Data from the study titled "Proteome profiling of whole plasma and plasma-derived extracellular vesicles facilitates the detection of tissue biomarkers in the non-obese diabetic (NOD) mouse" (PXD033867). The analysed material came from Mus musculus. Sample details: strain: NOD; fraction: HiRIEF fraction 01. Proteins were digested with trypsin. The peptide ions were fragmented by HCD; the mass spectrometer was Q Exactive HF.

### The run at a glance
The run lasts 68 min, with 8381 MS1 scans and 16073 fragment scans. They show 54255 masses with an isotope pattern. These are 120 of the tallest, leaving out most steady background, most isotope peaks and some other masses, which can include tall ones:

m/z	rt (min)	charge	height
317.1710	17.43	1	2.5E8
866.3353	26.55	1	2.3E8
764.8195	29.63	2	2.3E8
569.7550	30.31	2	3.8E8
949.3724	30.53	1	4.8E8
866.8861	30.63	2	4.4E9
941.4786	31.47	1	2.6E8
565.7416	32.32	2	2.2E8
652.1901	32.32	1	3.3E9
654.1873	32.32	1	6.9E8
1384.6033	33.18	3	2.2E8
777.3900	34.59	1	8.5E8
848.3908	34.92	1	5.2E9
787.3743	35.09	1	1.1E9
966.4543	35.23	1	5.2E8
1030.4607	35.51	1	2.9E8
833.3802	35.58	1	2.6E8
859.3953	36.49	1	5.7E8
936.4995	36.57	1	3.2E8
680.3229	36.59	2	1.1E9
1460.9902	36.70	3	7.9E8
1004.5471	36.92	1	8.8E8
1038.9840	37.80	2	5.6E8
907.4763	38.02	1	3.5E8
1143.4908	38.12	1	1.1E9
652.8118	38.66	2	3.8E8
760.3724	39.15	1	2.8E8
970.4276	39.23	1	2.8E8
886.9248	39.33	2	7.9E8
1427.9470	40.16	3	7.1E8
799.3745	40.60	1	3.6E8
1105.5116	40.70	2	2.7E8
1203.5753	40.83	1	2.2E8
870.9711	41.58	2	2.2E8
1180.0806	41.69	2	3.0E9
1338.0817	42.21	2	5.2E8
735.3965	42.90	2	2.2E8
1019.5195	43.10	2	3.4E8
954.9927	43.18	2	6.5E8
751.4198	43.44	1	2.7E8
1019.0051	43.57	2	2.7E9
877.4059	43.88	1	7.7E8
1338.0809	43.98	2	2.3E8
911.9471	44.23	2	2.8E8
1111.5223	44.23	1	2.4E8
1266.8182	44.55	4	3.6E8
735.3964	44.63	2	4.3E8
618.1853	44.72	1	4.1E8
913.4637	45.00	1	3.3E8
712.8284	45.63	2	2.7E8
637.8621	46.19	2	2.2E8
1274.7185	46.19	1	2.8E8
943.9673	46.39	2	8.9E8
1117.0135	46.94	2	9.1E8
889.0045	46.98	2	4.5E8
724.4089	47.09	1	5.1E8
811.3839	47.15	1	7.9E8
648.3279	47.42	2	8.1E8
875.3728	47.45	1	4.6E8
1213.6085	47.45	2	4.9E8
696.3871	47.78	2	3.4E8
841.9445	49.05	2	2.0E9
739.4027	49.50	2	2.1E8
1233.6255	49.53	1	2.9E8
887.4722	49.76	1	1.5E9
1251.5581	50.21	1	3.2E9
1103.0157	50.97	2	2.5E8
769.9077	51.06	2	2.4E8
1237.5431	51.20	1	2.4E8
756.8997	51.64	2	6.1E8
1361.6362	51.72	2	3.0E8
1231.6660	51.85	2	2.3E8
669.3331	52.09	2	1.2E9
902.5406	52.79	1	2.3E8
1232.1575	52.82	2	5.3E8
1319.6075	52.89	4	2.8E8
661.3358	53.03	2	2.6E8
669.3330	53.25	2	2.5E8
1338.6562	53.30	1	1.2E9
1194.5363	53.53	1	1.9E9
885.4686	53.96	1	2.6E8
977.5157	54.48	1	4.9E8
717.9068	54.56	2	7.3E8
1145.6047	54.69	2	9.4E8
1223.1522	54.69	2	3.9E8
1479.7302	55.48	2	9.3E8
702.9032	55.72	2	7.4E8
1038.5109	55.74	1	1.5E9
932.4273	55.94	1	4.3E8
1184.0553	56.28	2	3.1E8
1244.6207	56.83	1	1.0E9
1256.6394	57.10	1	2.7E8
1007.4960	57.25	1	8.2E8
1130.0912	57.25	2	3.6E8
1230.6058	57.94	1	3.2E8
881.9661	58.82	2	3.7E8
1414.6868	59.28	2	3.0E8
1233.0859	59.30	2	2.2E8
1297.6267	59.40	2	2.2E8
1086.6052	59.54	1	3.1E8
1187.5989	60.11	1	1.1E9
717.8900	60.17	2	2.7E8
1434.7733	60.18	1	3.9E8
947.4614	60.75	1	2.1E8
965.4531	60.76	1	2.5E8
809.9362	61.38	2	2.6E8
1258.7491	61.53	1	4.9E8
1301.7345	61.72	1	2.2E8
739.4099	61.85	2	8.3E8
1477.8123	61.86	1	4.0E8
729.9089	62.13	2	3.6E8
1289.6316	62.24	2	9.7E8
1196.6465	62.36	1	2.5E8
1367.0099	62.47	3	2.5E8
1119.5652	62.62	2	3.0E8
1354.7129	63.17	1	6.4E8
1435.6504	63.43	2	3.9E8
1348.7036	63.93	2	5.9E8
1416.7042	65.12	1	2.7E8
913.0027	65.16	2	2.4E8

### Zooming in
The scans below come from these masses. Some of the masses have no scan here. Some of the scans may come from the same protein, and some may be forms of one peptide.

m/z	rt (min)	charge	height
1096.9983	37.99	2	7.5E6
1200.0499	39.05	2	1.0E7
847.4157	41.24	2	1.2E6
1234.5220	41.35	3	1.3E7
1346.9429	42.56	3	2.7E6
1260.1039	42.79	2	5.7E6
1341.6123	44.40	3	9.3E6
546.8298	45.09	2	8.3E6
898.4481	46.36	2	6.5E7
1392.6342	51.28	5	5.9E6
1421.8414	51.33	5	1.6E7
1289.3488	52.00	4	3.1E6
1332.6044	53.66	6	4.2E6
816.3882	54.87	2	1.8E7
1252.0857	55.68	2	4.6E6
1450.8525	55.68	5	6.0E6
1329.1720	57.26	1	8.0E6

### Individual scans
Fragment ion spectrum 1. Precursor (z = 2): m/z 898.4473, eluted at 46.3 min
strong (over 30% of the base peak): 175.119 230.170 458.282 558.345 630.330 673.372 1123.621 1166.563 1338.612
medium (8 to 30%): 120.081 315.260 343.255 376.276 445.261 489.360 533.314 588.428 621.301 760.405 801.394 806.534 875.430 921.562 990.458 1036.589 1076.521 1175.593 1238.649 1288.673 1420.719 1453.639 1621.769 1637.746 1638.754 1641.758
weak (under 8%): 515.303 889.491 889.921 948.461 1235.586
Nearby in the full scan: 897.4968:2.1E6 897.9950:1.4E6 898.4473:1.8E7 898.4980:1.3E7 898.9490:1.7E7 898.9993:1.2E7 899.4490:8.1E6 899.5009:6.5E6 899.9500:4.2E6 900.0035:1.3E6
Fragment assignments: 1166.563 (y10) | 630.330 (b4) | 458.282 (b2) | 230.170 (cleaved tag) | 175.119 (y1) | 1338.612 (y12) | 343.255 (b1) | 1076.521 (b8) | 315.260 (a1) | 1453.639 (y13) | 1175.593 (b9) | 801.394 (b6) | 1621.769 (b13) | 1288.673 (b10) | 621.301 (y5) | 120.081 (F immonium) | 948.461 (b7) | 515.303 (b3)
Best candidate: [+229.1629]-IDGN[+0.9840]GNFQVLMSDR, firm

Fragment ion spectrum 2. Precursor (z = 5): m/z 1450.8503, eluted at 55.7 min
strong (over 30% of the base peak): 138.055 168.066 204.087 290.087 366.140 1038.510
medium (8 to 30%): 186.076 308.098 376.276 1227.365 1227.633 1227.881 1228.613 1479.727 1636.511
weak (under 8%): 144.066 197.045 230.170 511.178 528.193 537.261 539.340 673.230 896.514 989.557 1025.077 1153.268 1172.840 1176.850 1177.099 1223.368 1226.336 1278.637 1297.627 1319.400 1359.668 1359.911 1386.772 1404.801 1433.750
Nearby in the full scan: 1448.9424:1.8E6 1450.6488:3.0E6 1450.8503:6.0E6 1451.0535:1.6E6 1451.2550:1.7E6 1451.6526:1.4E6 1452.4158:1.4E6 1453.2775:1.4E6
Fragment assignments: nothing assigned
Best candidate: not identified

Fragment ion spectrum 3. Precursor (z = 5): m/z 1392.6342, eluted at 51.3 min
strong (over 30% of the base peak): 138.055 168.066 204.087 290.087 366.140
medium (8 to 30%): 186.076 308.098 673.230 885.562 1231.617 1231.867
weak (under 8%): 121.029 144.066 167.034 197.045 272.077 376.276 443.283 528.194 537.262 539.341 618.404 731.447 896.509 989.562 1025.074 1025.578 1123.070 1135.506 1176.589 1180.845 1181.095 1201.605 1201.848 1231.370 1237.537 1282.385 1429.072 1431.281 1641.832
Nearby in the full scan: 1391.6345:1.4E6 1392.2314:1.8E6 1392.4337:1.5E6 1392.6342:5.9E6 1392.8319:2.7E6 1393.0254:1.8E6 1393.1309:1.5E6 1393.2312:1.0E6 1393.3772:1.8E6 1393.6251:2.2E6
Fragment assignments: nothing assigned
Best candidate: no reliable match

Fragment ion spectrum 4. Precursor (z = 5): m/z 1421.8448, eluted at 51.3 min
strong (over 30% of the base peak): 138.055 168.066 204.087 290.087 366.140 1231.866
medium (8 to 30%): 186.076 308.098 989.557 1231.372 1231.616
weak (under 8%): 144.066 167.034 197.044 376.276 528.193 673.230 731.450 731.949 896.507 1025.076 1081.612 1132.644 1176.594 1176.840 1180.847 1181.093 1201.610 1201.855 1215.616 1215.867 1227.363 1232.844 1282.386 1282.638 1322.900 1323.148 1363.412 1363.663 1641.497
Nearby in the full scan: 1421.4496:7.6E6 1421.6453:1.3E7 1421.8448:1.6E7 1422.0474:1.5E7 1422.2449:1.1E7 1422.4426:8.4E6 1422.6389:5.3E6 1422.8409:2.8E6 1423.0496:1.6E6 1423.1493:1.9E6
Fragment assignments: nothing assigned
Best candidate: no reliable match

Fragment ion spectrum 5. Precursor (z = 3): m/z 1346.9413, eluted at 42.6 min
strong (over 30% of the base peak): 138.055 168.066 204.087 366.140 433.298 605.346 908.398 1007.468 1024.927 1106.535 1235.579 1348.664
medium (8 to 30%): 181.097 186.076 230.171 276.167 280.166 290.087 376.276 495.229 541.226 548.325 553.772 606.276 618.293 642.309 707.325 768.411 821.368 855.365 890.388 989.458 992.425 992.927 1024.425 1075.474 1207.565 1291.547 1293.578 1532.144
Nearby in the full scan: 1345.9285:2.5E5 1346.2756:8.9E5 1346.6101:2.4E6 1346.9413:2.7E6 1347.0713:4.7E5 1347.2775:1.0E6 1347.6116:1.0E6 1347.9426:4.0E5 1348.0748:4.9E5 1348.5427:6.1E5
Fragment assignments: 1348.664 (b11) | 433.298 (y2) | 1235.579 (b10) | 1007.468 (b8) | 1024.927 (y17(2+) isotope) | 1106.535 (b9) | 605.346 (y4) | 908.398 (b7) | 1024.425 (y17(2+)) | 548.325 (y3) | 376.276 (y1) | 992.927 (y17-CH4SO(2+) isotope) | 642.309 (PTVSQE internal) | 768.411 (y5) | 890.388 (b7-H2O) | 230.171 (cleaved tag) | 992.425 (y17-CH4SO(2+)) | 606.276 (b3) | 707.325 (b4) | 541.226 (PSGPSD internal) | 821.368 (b6) | 989.458 (b8-H2O) | 1075.474 (y7) | 1291.547 (y9)
Best candidate: [+229.1629]-C[+57.0215]SETGGSVVELPTVSQEPSGPSDSETDC[+57.0215]M[+15.9949]YGN[+0.9840]GK[+229.1629] via the M+2 peak, good

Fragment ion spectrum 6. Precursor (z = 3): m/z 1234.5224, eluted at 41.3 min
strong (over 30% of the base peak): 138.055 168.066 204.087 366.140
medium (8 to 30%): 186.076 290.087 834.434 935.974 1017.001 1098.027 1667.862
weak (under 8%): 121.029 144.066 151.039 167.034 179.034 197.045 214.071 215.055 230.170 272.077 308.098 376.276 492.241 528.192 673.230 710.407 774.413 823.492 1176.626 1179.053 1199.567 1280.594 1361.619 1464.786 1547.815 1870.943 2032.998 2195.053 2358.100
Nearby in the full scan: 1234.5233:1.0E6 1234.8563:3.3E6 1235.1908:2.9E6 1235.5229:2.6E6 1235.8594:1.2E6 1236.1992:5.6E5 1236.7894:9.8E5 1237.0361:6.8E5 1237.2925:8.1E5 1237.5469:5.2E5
Fragment assignments: 138.055 (HexNAc fragment oxonium) | 204.087 (HexNAc oxonium) | 168.066 (HexNAc-2H2O oxonium) | 366.140 (HexHexNAc oxonium) | 290.087 (NeuGc-H2O oxonium) | 186.076 (HexNAc-H2O oxonium) | 834.434 (Y1(2+)) | 1667.862 (Y1) | 1098.027 (Y4(2+)) | 935.974 (Y2(2+)) | 1017.001 (Y3(2+)) | 308.098 (NeuGc oxonium) | 144.066 (HexNAc fragment oxonium) | 1179.053 (Y5(2+)) | 1176.626 (b8) | 2195.053 (Y4) | 2032.998 (Y3) | 710.407 (b4) | 528.192 (Hex2HexNAc oxonium) | 823.492 (b5) | 1870.943 (Y2) | 230.170 (cleaved tag) | 1464.786 (Y0)
Best candidate: [+229.1629]-FGYILHTDN[+2236.7623]R, good

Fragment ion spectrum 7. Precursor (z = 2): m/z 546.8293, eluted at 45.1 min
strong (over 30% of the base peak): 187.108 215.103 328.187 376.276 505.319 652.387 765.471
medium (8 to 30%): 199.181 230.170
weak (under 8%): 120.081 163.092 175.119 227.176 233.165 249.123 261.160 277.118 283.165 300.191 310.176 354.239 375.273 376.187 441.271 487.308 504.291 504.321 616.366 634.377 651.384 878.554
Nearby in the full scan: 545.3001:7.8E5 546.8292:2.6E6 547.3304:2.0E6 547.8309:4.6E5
Fragment assignments: 652.387 (y3) | 215.103 (b2) | 505.319 (y2) | 765.471 (y4) | 376.276 (y1) | 187.108 (a2) | 328.187 (b3) | 199.181 (IL-CO internal) | 230.170 (cleaved tag) | 120.081 (F immonium) | 227.176 (IL internal) | 878.554 (y5) | 233.165 (LF-CO internal) | 487.308 (y2-H2O) | 441.271 (b4) | 300.191 (a3) | 261.160 (LF internal) | 634.377 (y3-H2O) | 249.123 (FE-CO internal) | 277.118 (FE internal) | 310.176 (b3-H2O)
Best candidate: DVILFEK[+229.1629], firm

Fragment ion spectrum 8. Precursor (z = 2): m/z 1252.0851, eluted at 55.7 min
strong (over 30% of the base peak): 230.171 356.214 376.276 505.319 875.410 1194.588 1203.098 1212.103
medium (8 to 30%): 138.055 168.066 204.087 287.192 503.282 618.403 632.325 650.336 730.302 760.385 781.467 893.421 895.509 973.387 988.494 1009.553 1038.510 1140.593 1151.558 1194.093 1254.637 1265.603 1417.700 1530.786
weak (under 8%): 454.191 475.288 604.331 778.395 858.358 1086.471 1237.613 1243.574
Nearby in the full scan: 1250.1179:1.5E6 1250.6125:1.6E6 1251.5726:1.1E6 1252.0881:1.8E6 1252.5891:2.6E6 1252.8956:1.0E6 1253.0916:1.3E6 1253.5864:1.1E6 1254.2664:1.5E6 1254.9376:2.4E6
Fragment assignments: 1203.098 (prec-H3PO4(2+)) | 376.276 (y1) | 230.171 (cleaved tag) | 875.410 (b6-H3PO4) | 505.319 (y2) | 356.214 (b2-H3PO4) | 618.403 (y3) | 1254.637 (y8) | 632.325 (b4-H3PO4) | 1009.553 (y6) | 1530.786 (y10) | 973.387 (b6) | 503.282 (b3-H3PO4) | 1140.593 (y7) | 781.467 (y4) | 988.494 (b7-H3PO4) | 895.509 (y5) | 1417.700 (y9) | 287.192 (b1) | 1151.558 (b8-H3PO4) | 1265.603 (b9-H3PO4) | 730.302 (b4) | 760.385 (b5-H3PO4) | 454.191 (b2) | 1243.574 (prec-NH3(2+)) | 1086.471 (b7) | 858.358 (b5) | 1237.613 (y8-NH3)
Best candidate: [+229.1629]-GS[+79.9663]FEQDLYNMNNYLEK[+229.1629], firm

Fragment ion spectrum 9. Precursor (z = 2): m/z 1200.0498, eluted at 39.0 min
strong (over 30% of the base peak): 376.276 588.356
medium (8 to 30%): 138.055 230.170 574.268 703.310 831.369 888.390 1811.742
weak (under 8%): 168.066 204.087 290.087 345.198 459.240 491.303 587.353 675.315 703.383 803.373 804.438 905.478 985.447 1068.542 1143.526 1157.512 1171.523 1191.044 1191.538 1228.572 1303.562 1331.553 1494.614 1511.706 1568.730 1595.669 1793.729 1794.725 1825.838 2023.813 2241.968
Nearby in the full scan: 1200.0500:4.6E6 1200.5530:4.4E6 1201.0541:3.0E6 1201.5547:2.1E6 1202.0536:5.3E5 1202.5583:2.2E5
Fragment assignments: 588.356 (y3) | 376.276 (y1) | 574.268 (b3) | 1811.742 (b13) | 831.369 (b5) | 230.170 (cleaved tag) | 888.390 (b6) | 703.310 (b4) | 905.478 (y6) | 1191.538 (prec-NH3(2+)) | 345.198 (b1) | 703.383 (y4) | 1171.523 (b8) | 1568.730 (y11) | 803.373 (a5) | 1331.553 (b9) | 1068.542 (y7) | 1143.526 (a8) | 1511.706 (y10) | 804.438 (y5) | 1228.572 (y8) | 1794.725 (b13-NH3) | 2023.813 (b15) | 1793.729 (b13-H2O) | 459.240 (b2) | 1191.044 (prec-H2O(2+)) | 675.315 (a4) | 1494.614 (b10) | 1595.669 (b11) | 491.303 (y2) | 1303.562 (a9) | 1825.838 (y13) | 985.447 (b7)
Best candidate: [+229.1629]-DNDEQGPWC[+57.0215]YTTDPDK[+229.1629], firm

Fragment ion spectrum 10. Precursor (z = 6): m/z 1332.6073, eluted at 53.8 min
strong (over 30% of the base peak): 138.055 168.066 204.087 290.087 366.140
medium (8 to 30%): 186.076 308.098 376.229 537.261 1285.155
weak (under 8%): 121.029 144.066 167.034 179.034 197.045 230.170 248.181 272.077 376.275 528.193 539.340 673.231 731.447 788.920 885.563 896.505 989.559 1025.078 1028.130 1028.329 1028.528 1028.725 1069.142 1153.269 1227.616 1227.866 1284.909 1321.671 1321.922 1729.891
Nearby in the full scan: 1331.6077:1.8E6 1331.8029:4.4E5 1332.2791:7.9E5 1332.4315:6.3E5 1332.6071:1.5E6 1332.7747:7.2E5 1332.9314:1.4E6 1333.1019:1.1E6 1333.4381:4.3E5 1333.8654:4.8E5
Fragment assignments: nothing assigned
Best candidate: not identified

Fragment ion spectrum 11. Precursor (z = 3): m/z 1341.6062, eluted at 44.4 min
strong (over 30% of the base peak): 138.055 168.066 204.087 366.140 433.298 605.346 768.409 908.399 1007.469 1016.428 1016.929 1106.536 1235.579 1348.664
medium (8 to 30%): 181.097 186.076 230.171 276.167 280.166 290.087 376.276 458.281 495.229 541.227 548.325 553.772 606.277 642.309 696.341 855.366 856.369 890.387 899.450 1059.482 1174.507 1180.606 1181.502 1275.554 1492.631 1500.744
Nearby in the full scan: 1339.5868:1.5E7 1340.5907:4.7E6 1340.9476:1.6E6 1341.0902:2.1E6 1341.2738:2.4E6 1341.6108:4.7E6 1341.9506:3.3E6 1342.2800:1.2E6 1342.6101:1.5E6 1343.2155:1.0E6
Fragment assignments: 433.298 (y2) | 1235.579 (b10) | 1348.664 (b11) | 605.346 (y4) | 1007.469 (b8) | 1016.929 (y17(2+) isotope) | 1106.536 (b9) | 908.399 (b7) | 1016.428 (y17(2+)) | 768.409 (y5) | 548.325 (y3) | 1059.482 (y7) | 642.309 (PTVSQE internal) | 230.171 (cleaved tag) | 376.276 (y1) | 1275.554 (y9) | 890.387 (b7-H2O) | 606.277 (b3) | 1174.507 (y8) | 541.227 (PSGPSD internal) | 899.450 (y6)
Best candidate: [+229.1629]-C[+57.0215]SETGGSVVELPTVSQEPSGPSDSETDC[+57.0215]MYGN[+0.9840]GK[+229.1629] via the M+2 peak, good

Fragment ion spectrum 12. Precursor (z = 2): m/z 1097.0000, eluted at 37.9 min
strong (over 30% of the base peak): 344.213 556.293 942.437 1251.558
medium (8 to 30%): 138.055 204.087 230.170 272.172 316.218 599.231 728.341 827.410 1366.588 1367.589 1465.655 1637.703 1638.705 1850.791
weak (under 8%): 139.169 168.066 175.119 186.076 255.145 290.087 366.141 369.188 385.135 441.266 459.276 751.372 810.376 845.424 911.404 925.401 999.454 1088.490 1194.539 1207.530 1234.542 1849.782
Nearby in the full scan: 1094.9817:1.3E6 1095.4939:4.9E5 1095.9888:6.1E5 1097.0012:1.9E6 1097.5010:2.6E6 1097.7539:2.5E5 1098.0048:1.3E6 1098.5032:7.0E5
Fragment assignments: 1251.558 (y10) | 556.293 (b3) | 344.213 (b1) | 942.437 (b7) | 230.170 (cleaved tag) | 728.341 (b5) | 1638.705 (y14 isotope) | 272.172 (y2) | 1637.703 (y14) | 316.218 (a1) | 599.231 (PDGDVN[+0.9840] internal) | 1465.655 (y12) | 1367.589 (y11 isotope) | 1366.588 (y11) | 1850.791 (y16 isotope) | 827.410 (b6) | 255.145 (y2-NH3) | 925.401 (y16(2+)) | 175.119 (y1) | 1088.490 (prec-NH3(2+)) | 441.266 (b2) | 1849.782 (y16) | 385.135 (PDGD internal) | 999.454 (b8) | 911.404 (y7) | 1194.539 (y9) | 369.188 (y3-NH3) | 751.372 (y6) | 1234.542 (y10-NH3)
Best candidate: [+229.1629]-NPDGDVN[+0.9840]GPWC[+57.0215]YTTNPR, firm

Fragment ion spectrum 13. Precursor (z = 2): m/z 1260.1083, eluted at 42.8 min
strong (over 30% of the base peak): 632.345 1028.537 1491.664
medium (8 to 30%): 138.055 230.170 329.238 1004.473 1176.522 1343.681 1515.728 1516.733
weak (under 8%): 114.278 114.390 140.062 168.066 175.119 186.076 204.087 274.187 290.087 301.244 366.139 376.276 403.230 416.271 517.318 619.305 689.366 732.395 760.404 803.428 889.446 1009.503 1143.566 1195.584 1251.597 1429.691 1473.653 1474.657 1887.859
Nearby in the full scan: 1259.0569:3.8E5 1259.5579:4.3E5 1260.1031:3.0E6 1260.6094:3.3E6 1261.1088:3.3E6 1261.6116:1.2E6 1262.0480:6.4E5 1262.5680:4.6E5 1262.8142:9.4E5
Fragment assignments: 1028.537 (y9) | 632.345 (b4) | 1491.664 (b13) | 1004.473 (b8) | 230.170 (cleaved tag) | 1176.522 (b10) | 329.238 (b1) | 1516.733 (y14 isotope) | 1515.728 (y14) | 1343.681 (y12) | 274.187 (y2) | 175.119 (y1) | 301.244 (a1) | 889.446 (b7) | 1251.597 (prec-NH3(2+)) | 416.271 (b2) | 1887.859 (y18) | 760.404 (b6) | 619.305 (y5) | 732.395 (y6) | 689.366 (b5) | 403.230 (y3) | 517.318 (b3) | 1474.657 (b13-H2O isotope) | 1473.653 (b13-H2O) | 803.428 (y7) | 1143.566 (y10)
Best candidate: [+229.1629]-VSTDGAEDGDSLDPQALSEEVR, firm

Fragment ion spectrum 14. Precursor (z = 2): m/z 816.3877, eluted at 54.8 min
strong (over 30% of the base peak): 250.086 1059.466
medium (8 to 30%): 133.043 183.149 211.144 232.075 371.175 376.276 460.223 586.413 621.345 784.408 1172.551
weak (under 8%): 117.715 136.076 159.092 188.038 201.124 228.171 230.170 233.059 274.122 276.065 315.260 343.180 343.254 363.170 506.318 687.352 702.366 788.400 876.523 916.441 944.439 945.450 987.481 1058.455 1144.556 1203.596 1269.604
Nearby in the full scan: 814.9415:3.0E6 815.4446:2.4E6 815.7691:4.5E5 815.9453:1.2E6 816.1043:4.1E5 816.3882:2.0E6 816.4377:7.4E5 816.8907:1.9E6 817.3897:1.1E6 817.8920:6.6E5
Fragment assignments: 1059.466 (b6) | 250.086 (y2) | 621.345 (b3) | 460.223 (y4) | 1172.551 (b7) | 371.175 (PLC[+57.0215] internal) | 183.149 (IP-CO internal) | 211.144 (IP internal) | 133.043 (C(cam) immonium) | 784.408 (b4) | 232.075 (y2-H2O) | 230.170 (cleaved tag) | 343.254 (b1) | 1144.556 (a7) | 506.318 (b2) | 944.439 (b5) | 136.076 (Y immonium) | 274.122 (LC[+57.0215] internal) | 363.170 (y3) | 315.260 (a1) | 276.065 (C[+57.0215]D internal) | 916.441 (a5) | 1269.604 (b8)
Best candidate: [+229.1629]-LYDYC[+57.0215]DIPLC[+57.0215]A, firm

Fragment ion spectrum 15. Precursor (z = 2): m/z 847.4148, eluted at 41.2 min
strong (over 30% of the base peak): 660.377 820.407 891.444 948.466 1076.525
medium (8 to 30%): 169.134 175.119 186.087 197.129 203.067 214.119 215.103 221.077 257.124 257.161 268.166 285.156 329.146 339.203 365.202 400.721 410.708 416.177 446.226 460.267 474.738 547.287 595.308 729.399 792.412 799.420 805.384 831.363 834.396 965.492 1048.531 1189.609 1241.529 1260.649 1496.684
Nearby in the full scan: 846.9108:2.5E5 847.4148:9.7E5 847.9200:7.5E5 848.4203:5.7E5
Fragment assignments: 1076.525 (b8) | 820.407 (b5) | 660.377 (b4) | 891.444 (b6) | 948.466 (b7) | 1189.609 (b9) | 221.077 (y2) | 547.287 (b3) | 257.124 (AGQ internal) | 1260.649 (b10) | 1048.531 (a8) | 186.087 (GQ internal) | 329.146 (GGVD internal) | 792.412 (a5) | 215.103 (VD internal) | 214.119 (GGV internal) | 203.067 (y2-H2O) | 285.156 (AGGV internal) | 416.177 (y5-H2O)
Best candidate: [+229.1629]-STELC[+57.0215]AGQLAGGVDS, firm

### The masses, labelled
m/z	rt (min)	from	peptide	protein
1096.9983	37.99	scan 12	[+229.1629]-NPDGDVN[+0.9840]GPWC[+57.0215]YTTNPR	Plg
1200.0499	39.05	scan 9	[+229.1629]-DNDEQGPWC[+57.0215]YTTDPDK[+229.1629]	Plg
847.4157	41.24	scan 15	[+229.1629]-STELC[+57.0215]AGQLAGGVDS	Plg
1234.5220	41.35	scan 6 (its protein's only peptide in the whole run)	[+229.1629]-FGYILHTDN[+2236.7623]R	Masp1 (rests on one peptide)
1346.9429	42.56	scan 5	[+229.1629]-C[+57.0215]SETGGSVVELPTVSQEPSGPSDSETDC[+57.0215]M[+15.9949]YGN[+0.9840]GK[+229.1629] via the M+2 peak	Plg
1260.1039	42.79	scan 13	[+229.1629]-VSTDGAEDGDSLDPQALSEEVR	Apoa5
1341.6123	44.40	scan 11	[+229.1629]-C[+57.0215]SETGGSVVELPTVSQEPSGPSDSETDC[+57.0215]MYGN[+0.9840]GK[+229.1629] via the M+2 peak	Plg
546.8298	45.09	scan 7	DVILFEK[+229.1629]	Plg
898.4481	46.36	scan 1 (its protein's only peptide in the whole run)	[+229.1629]-IDGN[+0.9840]GNFQVLMSDR	Vwf (rests on one peptide)
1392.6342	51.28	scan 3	unassigned	-
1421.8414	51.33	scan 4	unassigned	-
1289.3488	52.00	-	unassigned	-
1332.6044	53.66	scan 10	unassigned	-
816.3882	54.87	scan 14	[+229.1629]-LYDYC[+57.0215]DIPLC[+57.0215]A	Plg
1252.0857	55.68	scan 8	[+229.1629]-GS[+79.9663]FEQDLYNMNNYLEK[+229.1629]	Apoa5
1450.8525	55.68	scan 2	unassigned	-
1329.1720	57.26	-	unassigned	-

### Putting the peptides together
- Scans 5, 7, 9, 11, 12, 14 and 15: 6 peptides of Plasminogen (Plg, P20918). These scans cover residues 90-96, 156-171, 454-487, 533-549, 551-561 and 743-757 of its 812 residues.
- Scans 8 and 13: 2 peptides of Apolipoprotein A-V (Apoa5, Q8C7G5). These scans cover residues 51-66 and 258-279 of its 368 residues.